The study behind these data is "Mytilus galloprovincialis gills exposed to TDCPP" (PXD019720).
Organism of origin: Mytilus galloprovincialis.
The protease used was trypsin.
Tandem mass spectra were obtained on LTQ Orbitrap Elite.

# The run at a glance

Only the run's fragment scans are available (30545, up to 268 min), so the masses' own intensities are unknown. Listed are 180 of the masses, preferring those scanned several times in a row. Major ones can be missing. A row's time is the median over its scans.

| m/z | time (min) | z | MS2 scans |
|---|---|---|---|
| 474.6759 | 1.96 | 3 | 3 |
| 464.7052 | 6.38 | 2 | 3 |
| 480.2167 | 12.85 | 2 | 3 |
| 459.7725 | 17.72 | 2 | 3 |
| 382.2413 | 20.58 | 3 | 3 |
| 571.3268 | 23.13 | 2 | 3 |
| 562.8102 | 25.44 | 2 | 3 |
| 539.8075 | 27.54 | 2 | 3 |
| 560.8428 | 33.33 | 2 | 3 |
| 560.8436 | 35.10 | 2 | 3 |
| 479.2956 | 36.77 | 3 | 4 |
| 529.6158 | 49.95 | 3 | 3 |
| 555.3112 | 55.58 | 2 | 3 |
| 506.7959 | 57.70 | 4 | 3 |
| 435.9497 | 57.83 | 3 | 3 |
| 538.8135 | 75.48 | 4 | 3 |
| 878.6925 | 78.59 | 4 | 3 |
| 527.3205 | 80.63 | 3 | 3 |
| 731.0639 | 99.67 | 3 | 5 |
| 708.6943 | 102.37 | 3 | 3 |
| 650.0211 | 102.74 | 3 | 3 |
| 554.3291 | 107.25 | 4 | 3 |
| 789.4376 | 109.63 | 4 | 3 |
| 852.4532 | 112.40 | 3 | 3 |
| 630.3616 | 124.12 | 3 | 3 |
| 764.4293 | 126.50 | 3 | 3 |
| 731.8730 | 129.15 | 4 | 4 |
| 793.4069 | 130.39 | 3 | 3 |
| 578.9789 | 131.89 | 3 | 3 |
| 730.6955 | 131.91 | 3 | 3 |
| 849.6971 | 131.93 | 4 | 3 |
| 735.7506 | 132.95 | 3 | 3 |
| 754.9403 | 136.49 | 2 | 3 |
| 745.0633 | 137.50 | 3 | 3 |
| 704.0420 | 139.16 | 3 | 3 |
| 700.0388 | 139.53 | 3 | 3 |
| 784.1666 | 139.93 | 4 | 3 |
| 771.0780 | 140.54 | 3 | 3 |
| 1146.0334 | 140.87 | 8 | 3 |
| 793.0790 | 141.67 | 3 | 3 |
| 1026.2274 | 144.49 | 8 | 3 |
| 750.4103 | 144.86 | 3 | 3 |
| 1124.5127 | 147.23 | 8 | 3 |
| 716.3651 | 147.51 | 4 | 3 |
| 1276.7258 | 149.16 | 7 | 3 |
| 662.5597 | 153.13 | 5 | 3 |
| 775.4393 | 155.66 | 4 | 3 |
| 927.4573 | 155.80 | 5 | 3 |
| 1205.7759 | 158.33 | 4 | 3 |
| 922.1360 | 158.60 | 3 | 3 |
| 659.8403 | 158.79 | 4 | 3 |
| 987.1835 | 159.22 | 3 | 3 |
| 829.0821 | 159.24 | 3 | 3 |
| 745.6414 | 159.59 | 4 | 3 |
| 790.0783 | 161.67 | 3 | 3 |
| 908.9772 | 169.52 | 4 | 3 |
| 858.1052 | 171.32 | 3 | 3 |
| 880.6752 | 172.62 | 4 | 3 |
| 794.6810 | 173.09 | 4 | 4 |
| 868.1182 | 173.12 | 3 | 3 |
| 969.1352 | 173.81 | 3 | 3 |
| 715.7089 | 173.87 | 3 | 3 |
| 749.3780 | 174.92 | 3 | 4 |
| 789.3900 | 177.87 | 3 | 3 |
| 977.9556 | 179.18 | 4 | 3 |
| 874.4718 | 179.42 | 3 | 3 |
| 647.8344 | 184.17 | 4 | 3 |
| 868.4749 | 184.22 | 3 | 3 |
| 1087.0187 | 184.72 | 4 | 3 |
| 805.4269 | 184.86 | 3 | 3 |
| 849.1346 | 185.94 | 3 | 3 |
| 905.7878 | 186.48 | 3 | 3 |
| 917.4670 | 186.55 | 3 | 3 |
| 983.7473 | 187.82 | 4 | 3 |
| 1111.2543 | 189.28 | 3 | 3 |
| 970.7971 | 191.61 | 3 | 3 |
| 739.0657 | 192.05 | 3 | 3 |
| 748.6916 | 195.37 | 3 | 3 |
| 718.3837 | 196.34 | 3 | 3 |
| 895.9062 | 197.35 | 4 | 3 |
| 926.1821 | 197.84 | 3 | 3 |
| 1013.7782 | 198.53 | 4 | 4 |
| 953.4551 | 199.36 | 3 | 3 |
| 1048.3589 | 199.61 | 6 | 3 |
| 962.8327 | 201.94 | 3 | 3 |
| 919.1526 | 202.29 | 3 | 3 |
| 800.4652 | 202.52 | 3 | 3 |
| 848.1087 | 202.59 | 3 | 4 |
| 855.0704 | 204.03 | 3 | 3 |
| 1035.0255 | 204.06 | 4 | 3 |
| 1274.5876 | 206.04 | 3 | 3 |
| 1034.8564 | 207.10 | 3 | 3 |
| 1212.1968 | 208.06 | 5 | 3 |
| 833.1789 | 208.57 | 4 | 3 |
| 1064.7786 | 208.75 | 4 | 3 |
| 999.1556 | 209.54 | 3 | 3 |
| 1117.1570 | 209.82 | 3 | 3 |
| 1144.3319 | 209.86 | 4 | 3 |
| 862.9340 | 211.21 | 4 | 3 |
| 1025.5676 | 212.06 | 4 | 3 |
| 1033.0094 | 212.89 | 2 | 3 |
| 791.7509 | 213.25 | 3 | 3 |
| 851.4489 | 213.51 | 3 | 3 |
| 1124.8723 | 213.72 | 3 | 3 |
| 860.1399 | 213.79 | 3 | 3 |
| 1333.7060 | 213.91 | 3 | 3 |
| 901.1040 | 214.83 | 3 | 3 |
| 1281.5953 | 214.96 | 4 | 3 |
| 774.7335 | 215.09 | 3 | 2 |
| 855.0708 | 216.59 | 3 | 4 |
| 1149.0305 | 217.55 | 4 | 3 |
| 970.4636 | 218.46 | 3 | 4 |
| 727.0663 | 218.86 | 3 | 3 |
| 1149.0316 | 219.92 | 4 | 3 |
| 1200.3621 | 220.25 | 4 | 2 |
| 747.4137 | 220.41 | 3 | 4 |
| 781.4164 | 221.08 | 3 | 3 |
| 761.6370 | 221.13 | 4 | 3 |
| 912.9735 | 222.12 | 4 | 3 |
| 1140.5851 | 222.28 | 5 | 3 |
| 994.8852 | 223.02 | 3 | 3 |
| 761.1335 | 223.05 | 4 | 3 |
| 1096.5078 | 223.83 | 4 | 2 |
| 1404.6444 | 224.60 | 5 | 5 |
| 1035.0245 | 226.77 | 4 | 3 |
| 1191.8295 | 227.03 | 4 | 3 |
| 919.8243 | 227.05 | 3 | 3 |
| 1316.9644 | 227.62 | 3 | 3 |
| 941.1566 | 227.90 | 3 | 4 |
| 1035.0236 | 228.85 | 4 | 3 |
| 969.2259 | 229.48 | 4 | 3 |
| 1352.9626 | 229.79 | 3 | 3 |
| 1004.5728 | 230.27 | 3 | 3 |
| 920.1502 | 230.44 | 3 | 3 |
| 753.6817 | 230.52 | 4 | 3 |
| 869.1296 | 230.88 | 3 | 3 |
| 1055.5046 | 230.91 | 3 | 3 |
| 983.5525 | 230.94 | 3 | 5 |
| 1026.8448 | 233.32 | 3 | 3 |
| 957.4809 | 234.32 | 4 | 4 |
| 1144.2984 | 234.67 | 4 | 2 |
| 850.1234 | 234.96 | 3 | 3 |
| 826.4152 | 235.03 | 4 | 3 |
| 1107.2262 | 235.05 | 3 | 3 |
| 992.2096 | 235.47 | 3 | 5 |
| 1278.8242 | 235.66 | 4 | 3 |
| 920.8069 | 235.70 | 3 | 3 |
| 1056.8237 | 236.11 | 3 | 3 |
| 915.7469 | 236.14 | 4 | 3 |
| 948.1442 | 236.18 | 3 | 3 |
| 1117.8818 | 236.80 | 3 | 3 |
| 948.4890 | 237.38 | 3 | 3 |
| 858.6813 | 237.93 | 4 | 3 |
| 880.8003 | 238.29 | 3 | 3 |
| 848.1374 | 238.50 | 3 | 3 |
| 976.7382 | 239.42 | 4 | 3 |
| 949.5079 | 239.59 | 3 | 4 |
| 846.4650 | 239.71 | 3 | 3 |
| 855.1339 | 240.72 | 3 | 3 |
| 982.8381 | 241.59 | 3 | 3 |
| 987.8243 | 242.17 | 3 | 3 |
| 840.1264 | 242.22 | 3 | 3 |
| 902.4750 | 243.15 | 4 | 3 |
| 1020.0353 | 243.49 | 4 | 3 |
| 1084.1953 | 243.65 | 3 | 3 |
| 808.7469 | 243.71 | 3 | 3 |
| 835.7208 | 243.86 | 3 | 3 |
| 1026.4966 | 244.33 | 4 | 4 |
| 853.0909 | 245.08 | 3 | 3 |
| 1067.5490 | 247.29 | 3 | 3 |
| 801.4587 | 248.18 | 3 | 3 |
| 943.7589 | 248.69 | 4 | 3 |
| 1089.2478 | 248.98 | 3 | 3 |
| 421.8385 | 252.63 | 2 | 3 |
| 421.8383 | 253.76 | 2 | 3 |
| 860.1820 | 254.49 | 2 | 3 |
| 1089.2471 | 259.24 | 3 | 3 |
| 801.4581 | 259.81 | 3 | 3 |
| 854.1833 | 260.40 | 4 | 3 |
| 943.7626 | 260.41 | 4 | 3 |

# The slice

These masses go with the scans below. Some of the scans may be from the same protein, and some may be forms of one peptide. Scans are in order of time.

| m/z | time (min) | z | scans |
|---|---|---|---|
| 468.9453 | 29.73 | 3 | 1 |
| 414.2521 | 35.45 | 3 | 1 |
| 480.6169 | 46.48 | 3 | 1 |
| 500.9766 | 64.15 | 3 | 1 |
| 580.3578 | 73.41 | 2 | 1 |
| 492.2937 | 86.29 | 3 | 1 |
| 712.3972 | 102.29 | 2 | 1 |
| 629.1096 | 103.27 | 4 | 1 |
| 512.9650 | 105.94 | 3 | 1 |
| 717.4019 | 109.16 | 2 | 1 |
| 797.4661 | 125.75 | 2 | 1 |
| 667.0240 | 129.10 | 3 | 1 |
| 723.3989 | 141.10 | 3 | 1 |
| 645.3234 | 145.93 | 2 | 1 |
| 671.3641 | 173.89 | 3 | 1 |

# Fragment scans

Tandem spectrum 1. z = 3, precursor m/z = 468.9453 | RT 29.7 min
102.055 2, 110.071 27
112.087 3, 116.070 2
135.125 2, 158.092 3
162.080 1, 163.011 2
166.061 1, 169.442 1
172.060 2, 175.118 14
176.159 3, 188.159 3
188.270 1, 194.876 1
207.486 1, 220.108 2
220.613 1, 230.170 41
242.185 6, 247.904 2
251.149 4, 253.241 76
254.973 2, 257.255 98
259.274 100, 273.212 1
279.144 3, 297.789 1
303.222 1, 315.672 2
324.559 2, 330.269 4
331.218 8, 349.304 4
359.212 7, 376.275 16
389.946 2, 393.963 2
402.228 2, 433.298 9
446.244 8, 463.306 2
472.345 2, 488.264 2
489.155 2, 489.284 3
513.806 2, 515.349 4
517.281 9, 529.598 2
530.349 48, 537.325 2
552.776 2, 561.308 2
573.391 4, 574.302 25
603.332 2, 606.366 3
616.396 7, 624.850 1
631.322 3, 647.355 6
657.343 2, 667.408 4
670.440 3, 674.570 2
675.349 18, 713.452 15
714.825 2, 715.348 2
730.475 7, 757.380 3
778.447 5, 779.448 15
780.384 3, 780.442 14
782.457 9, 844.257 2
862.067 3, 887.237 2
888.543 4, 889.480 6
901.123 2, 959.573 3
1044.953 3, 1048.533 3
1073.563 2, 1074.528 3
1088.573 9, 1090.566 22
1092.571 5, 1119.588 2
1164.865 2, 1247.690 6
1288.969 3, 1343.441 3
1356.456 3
Matched peaks: imm. E 102.055, imm. R-NH3 112.087, y1-NH3 158.092, y1 175.118, tag ion 230.170, a1 331.218, b1 359.212, b2 446.244, a3 489.284, y2-NH3 515.349, b3 517.281, b4 574.302, y3-NH3 616.396, a5 647.355, b5-H2O 657.343, b5 675.349, y4-NH3 713.452, y4 730.475, y6 888.543, y7 959.573
Matches:
1. [+229.1629]-ESAGTPTK[+229.1629]R, probability 0.99
Source protein: Coronin (MGAL_10B069453, A0A8B6CM73)

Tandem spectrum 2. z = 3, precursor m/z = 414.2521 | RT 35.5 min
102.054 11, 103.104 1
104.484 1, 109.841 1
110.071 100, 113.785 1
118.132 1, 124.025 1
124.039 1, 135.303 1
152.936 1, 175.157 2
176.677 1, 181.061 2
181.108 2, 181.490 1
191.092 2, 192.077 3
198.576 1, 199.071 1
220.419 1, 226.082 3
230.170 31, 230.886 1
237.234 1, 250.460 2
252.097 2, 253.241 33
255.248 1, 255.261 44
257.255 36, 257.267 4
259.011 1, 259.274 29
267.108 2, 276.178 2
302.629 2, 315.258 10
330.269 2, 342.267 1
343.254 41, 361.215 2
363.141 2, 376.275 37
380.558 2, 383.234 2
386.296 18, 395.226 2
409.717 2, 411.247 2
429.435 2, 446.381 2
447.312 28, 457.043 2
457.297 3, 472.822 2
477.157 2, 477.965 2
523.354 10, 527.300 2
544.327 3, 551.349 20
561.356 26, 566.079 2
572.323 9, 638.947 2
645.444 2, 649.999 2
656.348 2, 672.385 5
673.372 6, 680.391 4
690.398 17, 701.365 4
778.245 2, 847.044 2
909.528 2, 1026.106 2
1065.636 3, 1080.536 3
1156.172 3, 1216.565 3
Matched peaks: imm. E 102.054, imm. H 110.071, tag ion 230.170, int HE 267.108, b3^2 276.178, a1 315.258, b1 343.254, y1 376.275, a2 386.296, y2 447.312, a3 523.354, y3-NH3 544.327, b3 551.349, y3 561.356, y4-H2O 672.385, y4-NH3 673.372, b4 680.391, y4 690.398
Matches:
1. [+229.1629]-LAHENAK[+229.1629], probability 0.98
Source protein: Tryptophan--tRNA ligase, cytoplasmic (MGAL_10B021588, A0A8B6CDT5)

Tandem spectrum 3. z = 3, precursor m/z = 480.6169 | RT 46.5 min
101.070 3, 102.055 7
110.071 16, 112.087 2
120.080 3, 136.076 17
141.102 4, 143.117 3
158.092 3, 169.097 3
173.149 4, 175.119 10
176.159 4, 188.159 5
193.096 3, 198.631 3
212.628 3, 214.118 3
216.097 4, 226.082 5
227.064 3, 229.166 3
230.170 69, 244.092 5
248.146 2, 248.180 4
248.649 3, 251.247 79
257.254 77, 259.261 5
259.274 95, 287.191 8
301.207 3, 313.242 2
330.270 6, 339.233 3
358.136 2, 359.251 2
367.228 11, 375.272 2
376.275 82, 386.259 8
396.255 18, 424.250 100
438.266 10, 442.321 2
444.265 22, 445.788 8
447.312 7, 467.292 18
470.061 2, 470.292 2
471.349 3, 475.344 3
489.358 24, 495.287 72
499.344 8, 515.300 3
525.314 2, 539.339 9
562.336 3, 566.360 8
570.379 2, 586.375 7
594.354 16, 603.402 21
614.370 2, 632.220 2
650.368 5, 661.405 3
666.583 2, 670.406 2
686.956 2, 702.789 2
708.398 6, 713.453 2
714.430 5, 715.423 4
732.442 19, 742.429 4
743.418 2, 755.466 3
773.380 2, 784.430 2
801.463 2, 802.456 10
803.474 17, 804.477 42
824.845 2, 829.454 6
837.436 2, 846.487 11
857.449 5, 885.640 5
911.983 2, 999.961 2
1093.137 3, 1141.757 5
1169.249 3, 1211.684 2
Matched peaks: imm. E 102.055, imm. H 110.071, b2^2 212.628, tag ion 230.170, b3^2 248.146, b1 287.191, int NEN 358.136, y1-NH3 359.251, y1 376.275, a2 396.255, b2 424.250, a3 467.292, y2-H2O 471.349, y2 489.358, b3 495.287, a4 566.360, y3-NH3 586.375, b4 594.354, y3 603.402, b5 708.398, y4-H2O 714.430, y4-NH3 715.423, y4 732.442, y5-NH3 829.454, b6 837.436, y5 846.487
Matches:
1. [+229.1629]-GHAVNENLK[+229.1629], probability 0.99
Source protein: ADP-ribosylhydrolase ARH1 (MGAL_10B043328, A0A8B6D5M1)

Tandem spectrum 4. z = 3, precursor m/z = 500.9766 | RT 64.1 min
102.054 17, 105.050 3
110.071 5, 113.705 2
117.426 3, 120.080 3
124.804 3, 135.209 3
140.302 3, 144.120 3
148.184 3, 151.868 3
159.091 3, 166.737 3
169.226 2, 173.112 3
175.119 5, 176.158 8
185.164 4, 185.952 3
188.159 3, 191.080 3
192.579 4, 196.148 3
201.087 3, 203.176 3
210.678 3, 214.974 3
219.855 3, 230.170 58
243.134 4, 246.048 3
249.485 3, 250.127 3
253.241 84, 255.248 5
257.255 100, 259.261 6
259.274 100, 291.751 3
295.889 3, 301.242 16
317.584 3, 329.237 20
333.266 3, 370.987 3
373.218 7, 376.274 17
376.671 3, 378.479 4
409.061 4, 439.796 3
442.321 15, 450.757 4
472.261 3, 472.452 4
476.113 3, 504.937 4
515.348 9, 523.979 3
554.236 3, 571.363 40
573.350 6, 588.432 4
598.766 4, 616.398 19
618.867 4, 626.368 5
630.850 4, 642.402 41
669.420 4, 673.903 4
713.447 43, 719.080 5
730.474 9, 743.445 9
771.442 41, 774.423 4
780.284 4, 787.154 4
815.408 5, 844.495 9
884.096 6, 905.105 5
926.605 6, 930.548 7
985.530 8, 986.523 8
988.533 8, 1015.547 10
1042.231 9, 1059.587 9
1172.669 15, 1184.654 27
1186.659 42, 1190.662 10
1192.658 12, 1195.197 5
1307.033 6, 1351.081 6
Matched peaks: imm. E 102.054, tag ion 230.170, a1 301.242, b1 329.237, y1 376.274, b2 442.321, y2-NH3 515.348, b3 571.363, y3-NH3 616.398, b4 642.402, y4-NH3 713.447, y4 730.474, a5 743.445, b5 771.442, y6 930.548, y7 1059.587, y8 1172.669
Matches:
1. [+229.1629]-VIEAEPTRK[+229.1629], probability 0.99
Source protein: RRM domain-containing protein (MGAL_10B062529, A0A8B6EXY4)

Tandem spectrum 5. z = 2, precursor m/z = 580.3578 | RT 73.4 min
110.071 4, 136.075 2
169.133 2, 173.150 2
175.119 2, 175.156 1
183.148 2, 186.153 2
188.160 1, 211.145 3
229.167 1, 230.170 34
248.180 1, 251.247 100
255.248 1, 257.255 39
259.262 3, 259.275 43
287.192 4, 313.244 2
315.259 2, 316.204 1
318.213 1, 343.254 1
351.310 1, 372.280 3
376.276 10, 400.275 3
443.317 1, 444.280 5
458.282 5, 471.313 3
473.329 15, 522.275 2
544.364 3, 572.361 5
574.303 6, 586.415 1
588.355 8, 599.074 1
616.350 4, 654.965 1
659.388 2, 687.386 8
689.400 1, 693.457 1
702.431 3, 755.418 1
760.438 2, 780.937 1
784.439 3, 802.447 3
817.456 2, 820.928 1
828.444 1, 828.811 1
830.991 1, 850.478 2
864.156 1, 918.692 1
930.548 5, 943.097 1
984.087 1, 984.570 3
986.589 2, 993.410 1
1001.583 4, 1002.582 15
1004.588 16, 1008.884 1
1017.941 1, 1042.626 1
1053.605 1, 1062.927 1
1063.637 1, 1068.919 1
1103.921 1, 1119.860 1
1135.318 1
Matched peaks: tag ion 230.170, a1 315.259, b1 343.254, y1 376.276, b2 458.282, y2 473.329, y3 544.364, a4 588.355, b4 616.350, a5 659.388, b5 687.386, y5 702.431, b6 784.439, y6 817.456
Matches:
1. [+229.1629]-LDGTAPK[+229.1629], probability 0.25
Source protein: G8 domain-containing protein (MGAL_10B015038, A0A8B6BGH7), if the peptide is right

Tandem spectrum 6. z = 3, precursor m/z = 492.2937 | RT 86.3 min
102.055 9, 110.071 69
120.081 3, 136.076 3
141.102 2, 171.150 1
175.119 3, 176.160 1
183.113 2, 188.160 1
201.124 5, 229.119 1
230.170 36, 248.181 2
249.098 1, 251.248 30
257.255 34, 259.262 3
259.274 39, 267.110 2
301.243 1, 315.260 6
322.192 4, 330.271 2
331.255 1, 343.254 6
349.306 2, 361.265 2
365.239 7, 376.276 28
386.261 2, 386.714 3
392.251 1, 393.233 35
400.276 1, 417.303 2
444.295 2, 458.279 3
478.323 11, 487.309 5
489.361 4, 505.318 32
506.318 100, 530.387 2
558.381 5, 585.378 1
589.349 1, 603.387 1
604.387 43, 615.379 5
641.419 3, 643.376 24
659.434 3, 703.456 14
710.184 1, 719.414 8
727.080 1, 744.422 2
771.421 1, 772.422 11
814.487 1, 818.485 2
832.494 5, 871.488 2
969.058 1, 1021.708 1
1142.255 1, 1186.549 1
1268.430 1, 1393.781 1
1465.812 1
Matched peaks: imm. E 102.055, imm. H 110.071, imm. Y 136.076, int EV-CO 201.124, int EV 229.119, tag ion 230.170, int HE-H2O 249.098, int HE 267.110, b3^2 322.192, a1 365.239, y1 376.276, b4^2 386.714, b1 393.233, a2 478.323, y2-H2O 487.309, y2 505.318, b2 506.318, y3 604.387, a3 615.379, b3 643.376, y4 703.456, a4 744.422, b4 772.422, y5-H2O 814.487, y5 832.494, b5 871.488
Matches:
1. [+229.1629]-YLHEVVEK[+229.1629], probability 0.99
Source protein: Cohesin complex subunit SA-1/2 (MGAL_10B055876, A0A8B6F8G9)

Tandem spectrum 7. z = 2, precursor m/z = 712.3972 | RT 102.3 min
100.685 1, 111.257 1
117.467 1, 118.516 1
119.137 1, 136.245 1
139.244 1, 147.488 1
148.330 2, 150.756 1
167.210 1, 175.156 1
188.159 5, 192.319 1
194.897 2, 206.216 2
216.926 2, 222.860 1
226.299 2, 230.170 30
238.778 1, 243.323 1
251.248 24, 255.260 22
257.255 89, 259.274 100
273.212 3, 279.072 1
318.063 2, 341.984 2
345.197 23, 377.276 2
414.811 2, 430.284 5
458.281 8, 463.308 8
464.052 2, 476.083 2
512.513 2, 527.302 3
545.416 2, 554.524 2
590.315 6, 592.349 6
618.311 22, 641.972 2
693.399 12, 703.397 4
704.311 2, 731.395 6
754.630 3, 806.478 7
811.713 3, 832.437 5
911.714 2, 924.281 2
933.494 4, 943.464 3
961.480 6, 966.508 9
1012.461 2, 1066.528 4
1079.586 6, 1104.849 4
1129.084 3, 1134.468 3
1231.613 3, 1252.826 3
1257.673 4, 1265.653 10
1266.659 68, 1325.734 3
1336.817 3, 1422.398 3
Matched peaks: tag ion 230.170, y2 463.308, b3 590.315, y3 592.349, b4 703.397, b5 832.437, a6 933.494, b6-H2O 943.464, b6 961.480
Matches:
1. [+229.1629]-VNM[+15.9949]IEESK[+229.1629], probability 0.40
Source protein: SOCS box domain-containing protein (MGAL_10B043187, A0A8B6HEE9), if the peptide is right

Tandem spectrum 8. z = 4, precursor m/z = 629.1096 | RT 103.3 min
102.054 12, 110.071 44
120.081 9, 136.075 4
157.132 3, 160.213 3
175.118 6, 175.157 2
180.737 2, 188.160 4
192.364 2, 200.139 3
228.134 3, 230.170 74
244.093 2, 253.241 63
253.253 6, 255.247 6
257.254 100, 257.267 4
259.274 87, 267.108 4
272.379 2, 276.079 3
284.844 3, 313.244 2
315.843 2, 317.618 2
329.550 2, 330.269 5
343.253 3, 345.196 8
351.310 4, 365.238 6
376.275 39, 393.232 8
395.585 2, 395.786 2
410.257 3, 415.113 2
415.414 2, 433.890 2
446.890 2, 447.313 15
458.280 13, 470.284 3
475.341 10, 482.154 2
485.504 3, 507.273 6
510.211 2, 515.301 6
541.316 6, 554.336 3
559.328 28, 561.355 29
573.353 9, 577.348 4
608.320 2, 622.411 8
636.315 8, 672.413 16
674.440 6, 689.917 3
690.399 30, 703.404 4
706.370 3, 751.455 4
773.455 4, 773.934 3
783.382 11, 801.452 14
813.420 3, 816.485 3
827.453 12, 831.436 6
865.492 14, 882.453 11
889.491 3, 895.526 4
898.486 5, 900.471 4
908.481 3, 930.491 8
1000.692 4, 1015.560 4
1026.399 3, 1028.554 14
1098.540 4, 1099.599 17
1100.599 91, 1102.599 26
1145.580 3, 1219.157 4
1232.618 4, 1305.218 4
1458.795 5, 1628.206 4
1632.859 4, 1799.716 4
Against scan 2, the neutral mass is about 1272.67 Da heavier. Recurring here: that scan's y1, y2, y3 and y4.
Matched peaks: imm. E 102.054, imm. H 110.071, tag ion 230.170, b1 345.196, y1 376.275, y2 447.313, b2 458.280, b3-H2O 541.316, b3 559.328, y3 561.355, int TNK[+229.1629] 573.353, b4 672.413, y4 690.399, a5 773.455, b5 801.452, y5 827.453, y6 898.486, b6 930.491, b8 1145.580
Matches:
1. [+229.1629]-DLTIEETNK[+229.1629]LAHENAK[+229.1629], probability 0.99
Source protein: Tryptophan--tRNA ligase, cytoplasmic (MGAL_10B021588, A0A8B6CDT5)

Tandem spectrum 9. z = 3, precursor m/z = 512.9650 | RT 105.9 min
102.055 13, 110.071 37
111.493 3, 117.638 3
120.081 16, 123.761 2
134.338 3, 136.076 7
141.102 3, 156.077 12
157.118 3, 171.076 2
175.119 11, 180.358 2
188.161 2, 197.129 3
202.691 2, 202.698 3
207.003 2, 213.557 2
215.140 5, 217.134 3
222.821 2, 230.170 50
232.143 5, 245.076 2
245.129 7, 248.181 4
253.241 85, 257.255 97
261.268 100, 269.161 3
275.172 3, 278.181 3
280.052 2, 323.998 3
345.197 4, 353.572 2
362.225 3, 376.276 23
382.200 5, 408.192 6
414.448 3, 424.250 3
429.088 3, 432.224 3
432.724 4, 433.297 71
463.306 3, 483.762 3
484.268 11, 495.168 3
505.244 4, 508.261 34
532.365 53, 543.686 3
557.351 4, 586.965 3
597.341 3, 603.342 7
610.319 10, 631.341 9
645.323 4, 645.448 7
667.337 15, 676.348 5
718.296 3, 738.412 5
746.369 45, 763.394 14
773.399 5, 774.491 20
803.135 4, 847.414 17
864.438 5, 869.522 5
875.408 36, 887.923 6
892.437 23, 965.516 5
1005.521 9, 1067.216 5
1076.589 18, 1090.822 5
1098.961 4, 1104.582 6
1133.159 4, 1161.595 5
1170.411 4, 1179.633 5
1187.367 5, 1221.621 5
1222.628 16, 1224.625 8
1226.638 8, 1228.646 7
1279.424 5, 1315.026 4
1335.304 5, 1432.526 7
Matched peaks: imm. E 102.055, imm. F 120.081, tag ion 230.170, b1 345.197, y1 376.276, b4^2 382.200, y2 433.297, b2-NH3 484.268, y3 532.365, b3-NH3 631.341, y4 645.448, b4-NH3 746.369, b4 763.394, y5 774.491, a5 864.438, b5-NH3 875.408, b5 892.437, b6 1005.521, a7 1076.589, b7 1104.582
Matches:
1. [+229.1629]-DRFDEIVGK[+229.1629], probability 0.99
Source protein: GPR158/179 extracellular domain-containing protein (MGAL_10B009513, A0A8B6DC29)

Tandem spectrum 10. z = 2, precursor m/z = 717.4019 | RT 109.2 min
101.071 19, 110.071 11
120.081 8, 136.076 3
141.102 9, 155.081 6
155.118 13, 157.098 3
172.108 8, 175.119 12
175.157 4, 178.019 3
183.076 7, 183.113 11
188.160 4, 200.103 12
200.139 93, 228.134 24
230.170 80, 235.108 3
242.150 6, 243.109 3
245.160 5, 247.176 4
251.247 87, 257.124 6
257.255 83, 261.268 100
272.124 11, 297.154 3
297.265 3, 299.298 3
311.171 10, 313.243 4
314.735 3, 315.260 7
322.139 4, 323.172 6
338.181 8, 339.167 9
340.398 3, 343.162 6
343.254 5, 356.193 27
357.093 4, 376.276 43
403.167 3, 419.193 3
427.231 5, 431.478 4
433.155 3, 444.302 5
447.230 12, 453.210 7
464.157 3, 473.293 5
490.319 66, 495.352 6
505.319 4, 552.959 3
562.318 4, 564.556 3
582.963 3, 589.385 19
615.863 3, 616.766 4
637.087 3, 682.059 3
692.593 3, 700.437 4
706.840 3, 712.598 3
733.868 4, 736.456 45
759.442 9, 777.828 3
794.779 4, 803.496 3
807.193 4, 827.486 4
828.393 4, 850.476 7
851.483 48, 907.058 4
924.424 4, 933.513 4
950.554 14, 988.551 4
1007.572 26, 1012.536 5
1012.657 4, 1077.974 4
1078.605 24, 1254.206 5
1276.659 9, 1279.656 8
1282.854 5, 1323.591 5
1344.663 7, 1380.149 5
Matched peaks: imm. Q 101.071, imm. F 120.081, a2 200.139, b2 228.134, tag ion 230.170, int QAG 257.124, int GVD 272.124, b3-H2O 338.181, b3-NH3 339.167, int AGVD 343.162, b3 356.193, y1 376.276, int GVDF 419.193, b4 427.231, y2-NH3 473.293, y2 490.319, y3 589.385, y4 736.456, b8-NH3 828.393, y5 851.483, y6 950.554, y7 1007.572, y8 1078.605
Matches:
1. NIQAGVDFVNK[+229.1629], probability 0.99
Source protein: Malate dehydrogenase (MGAL_10B042068, A0A8B6C2Y2)

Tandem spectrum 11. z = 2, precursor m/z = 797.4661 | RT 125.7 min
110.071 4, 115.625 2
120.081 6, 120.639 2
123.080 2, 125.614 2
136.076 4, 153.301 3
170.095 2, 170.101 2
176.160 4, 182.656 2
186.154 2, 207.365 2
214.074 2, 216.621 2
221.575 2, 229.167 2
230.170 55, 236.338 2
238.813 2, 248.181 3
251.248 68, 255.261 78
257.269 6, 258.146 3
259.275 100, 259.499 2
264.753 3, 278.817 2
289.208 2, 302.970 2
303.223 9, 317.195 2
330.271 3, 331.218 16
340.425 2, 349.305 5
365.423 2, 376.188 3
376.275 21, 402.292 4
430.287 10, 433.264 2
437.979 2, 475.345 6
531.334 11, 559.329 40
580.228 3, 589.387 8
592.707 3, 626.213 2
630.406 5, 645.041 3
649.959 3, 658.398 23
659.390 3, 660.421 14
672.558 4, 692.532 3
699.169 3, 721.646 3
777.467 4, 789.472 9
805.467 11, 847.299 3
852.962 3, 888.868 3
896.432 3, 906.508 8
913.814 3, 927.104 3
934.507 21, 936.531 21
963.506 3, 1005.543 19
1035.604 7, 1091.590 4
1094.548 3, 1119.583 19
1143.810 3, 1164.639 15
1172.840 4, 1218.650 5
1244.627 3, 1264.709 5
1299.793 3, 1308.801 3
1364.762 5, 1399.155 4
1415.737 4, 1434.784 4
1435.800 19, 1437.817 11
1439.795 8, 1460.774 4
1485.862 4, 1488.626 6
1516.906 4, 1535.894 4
Matched peaks: imm. F 120.081, tag ion 230.170, a1 303.223, b1 331.218, int EVF 376.188, y1 376.275, a2 402.292, b2 430.287, y2 475.345, a3 531.334, b3 559.329, y3 589.387, a4 630.406, b4 658.398, y4 660.421, a5 777.467, y5 789.472, b5 805.467, a6 906.508, b6 934.507, y6 936.531, b7 1005.543, y7 1035.604, a8 1091.590, b8 1119.583, y8 1164.639, b9 1218.650
Matches:
1. [+229.1629]-TVEVFEANVK[+229.1629], probability 0.99
Source protein: G8 domain-containing protein (MGAL_10B015038, A0A8B6BGH7)

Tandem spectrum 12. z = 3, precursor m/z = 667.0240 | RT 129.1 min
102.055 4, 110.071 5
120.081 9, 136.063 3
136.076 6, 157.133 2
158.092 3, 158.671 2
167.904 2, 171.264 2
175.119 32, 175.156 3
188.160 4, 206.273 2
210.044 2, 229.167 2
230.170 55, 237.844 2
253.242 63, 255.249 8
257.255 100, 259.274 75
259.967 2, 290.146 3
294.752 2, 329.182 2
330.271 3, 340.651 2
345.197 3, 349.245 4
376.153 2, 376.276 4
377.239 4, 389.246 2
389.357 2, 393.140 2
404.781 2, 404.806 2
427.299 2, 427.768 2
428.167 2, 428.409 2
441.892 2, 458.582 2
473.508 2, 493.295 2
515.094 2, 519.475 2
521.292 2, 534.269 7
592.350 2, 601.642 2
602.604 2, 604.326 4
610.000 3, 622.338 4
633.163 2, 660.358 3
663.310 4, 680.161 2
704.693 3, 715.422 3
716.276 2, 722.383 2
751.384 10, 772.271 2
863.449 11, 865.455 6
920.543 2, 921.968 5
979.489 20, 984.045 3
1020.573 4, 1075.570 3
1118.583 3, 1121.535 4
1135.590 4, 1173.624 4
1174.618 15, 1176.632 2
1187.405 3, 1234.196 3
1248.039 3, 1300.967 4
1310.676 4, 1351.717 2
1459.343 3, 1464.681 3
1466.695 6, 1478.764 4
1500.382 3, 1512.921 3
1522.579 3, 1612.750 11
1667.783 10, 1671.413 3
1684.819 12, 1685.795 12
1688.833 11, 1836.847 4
Matched peaks: imm. E 102.055, imm. F 120.081, y1-NH3 158.092, y1 175.119, tag ion 230.170, y2 290.146, a1 349.245, b1 377.239, a3 493.295, b3 521.292, y4 534.269, b4-H2O 604.326, b4 622.338, b8-NH3^2 660.358, y5 663.310, b5 751.384, b7 979.489, y6 1020.573, y7-NH3 1118.583, y7 1135.590, y10 1478.764
Matches:
1. [+229.1629]-FGSTEIDK[+229.1629]ELMDR, probability 0.99
Source protein: Tryptophan--tRNA ligase, cytoplasmic (MGAL_10B021588, A0A8B6CDT5)

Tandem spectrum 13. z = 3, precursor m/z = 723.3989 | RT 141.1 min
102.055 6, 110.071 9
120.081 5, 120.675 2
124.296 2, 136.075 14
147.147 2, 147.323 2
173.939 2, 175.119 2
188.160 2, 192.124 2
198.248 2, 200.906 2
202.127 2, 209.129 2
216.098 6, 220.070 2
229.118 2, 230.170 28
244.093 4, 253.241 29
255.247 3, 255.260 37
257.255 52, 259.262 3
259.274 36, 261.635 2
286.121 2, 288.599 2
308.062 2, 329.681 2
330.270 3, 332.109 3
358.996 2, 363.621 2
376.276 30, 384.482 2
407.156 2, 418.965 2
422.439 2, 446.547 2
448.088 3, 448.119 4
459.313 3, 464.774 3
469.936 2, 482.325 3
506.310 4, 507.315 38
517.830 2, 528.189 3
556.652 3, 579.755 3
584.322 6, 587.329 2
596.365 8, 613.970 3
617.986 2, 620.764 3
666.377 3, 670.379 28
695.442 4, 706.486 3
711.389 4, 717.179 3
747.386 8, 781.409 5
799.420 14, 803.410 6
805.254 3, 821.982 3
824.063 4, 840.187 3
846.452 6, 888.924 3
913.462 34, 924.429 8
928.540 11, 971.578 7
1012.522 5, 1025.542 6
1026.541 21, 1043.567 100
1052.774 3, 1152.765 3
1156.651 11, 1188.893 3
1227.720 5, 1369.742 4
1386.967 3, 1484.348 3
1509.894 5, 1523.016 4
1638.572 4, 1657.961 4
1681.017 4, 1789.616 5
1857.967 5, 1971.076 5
Matched peaks: imm. E 102.055, imm. Y 136.075, int NE-CO 216.098, int DI 229.118, tag ion 230.170, int NE 244.093, int TDD 332.109, y1 376.276, int NEY 407.156, b6^2 464.774, b2-NH3 482.325, y2 507.315, b3-NH3 596.365, y3 670.379, b4-NH3 695.442, y4-H2O 781.409, y4 799.420, y5 913.462, b6 928.540, b7-NH3 1026.541, b7 1043.567, b8 1156.651
Matches:
1. [+229.1629]-RLNVTDDIVNEYMK[+229.1629], probability 0.99
Source protein: Tryptophan--tRNA ligase, cytoplasmic (MGAL_10B021588, A0A8B6CDT5)

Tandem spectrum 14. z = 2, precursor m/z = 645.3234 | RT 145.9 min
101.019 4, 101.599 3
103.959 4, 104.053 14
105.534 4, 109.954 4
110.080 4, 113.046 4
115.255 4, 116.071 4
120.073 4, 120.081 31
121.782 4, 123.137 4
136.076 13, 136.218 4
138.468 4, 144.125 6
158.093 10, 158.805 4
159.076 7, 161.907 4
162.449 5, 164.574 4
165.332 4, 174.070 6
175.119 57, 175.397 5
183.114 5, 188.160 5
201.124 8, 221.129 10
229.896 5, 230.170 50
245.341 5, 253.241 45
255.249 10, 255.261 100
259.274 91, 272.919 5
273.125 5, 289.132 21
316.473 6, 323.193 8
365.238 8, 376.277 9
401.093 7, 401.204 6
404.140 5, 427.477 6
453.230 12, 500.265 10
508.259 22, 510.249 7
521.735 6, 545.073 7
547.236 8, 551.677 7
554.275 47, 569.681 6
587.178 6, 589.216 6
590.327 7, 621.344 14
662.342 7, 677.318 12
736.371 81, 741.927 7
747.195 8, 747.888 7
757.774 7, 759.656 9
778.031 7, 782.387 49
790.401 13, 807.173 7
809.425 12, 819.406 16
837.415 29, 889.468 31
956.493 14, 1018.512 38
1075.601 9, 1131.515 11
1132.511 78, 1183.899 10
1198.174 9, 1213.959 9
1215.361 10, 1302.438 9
Matched peaks: imm. M 104.053, imm. F 120.081, imm. Y 136.076, y1-NH3 158.093, y1 175.119, tag ion 230.170, y2-NH3 289.132, a1 365.238, y3 453.230, b2 508.259, y4 554.275, b3 621.344, b4 736.371, y6 782.387, a5 809.425, b5-H2O 819.406, b5 837.415
Matches:
1. [+229.1629]-YDLDTFMR, probability 0.90
Source protein: EGF-like domain-containing protein (MGAL_10B062328, A0A8B6BRB5)

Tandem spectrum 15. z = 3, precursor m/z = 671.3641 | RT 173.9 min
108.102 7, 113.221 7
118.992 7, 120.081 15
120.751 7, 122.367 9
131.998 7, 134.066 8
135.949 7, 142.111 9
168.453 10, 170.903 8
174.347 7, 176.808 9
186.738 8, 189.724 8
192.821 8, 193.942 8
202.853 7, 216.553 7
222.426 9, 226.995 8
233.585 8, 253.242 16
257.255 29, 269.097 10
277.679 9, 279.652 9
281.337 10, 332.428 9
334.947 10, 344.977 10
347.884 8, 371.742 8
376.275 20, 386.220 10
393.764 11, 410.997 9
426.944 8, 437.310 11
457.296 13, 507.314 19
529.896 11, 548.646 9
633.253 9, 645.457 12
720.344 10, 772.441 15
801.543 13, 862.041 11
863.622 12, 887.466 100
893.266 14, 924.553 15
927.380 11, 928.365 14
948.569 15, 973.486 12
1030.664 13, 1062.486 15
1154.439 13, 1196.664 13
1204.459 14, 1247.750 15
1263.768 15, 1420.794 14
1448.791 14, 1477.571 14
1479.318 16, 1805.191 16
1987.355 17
Against scan 13, this peptide measures about 156.10 Da lighter. Recurring here: scan 13's y1 and y2. Shifted by that mass: scan 13's b6 to 772.441 (b5 here), b7 to 887.466 (b6 here).
Matched peaks: y1 376.275, b2 457.296, y2 507.314, y10-NH3^2 720.344, b5 772.441, b6 887.466
Matches:
1. [+229.1629]-LNVTDDIVNEYMK[+229.1629], probability 0.90
Source protein: Tryptophan--tRNA ligase, cytoplasmic (MGAL_10B021588, A0A8B6CDT5)

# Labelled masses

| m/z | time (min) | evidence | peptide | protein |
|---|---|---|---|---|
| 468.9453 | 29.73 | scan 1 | [+229.1629]-ESAGTPTK[+229.1629]R | Coronin (A0A8B6CM73) |
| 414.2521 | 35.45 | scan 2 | [+229.1629]-LAHENAK[+229.1629] | Tryptophan--tRNA ligase, cytoplasmic (A0A8B6CDT5) |
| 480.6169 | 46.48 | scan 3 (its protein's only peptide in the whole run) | [+229.1629]-GHAVNENLK[+229.1629] | ADP-ribosylhydrolase ARH1 (A0A8B6D5M1) (rests on one peptide) |
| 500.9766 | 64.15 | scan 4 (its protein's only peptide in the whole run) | [+229.1629]-VIEAEPTRK[+229.1629] | RRM domain-containing protein (A0A8B6EXY4) (rests on one peptide) |
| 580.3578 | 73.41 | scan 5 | [+229.1629]-LDGTAPK[+229.1629] (only a guess) | G8 domain-containing protein (A0A8B6BGH7), if the peptide is right |
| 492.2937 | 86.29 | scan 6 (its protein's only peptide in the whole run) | [+229.1629]-YLHEVVEK[+229.1629] | Cohesin complex subunit SA-1/2 (A0A8B6F8G9) (rests on one peptide) |
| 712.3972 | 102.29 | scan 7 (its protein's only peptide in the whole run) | [+229.1629]-VNM[+15.9949]IEESK[+229.1629] (only a guess) | SOCS box domain-containing protein (A0A8B6HEE9), if the peptide is right (rests on one peptide) |
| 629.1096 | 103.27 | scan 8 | [+229.1629]-DLTIEETNK[+229.1629]LAHENAK[+229.1629] | Tryptophan--tRNA ligase, cytoplasmic (A0A8B6CDT5) |
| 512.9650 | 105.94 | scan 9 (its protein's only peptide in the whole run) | [+229.1629]-DRFDEIVGK[+229.1629] | GPR158/179 extracellular domain-containing protein (A0A8B6DC29) (rests on one peptide) |
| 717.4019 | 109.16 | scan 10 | NIQAGVDFVNK[+229.1629] | Malate dehydrogenase (A0A8B6C2Y2) |
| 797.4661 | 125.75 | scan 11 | [+229.1629]-TVEVFEANVK[+229.1629] | G8 domain-containing protein (A0A8B6BGH7) |
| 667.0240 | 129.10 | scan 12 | [+229.1629]-FGSTEIDK[+229.1629]ELMDR | Tryptophan--tRNA ligase, cytoplasmic (A0A8B6CDT5) |
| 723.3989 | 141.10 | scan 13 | [+229.1629]-RLNVTDDIVNEYMK[+229.1629] | Tryptophan--tRNA ligase, cytoplasmic (A0A8B6CDT5) |
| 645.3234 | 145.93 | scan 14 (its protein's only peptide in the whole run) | [+229.1629]-YDLDTFMR | EGF-like domain-containing protein (A0A8B6BRB5) (rests on one peptide) |
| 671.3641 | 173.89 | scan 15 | [+229.1629]-LNVTDDIVNEYMK[+229.1629] | Tryptophan--tRNA ligase, cytoplasmic (A0A8B6CDT5) |

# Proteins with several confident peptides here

- Scans 2, 8, 12, 13 and 15: 5 peptides of Tryptophan--tRNA ligase, cytoplasmic (MGAL_10B021588, A0A8B6CDT5). These scans cover residues 48-60, 146-161 and 390-403 of its 411 residues.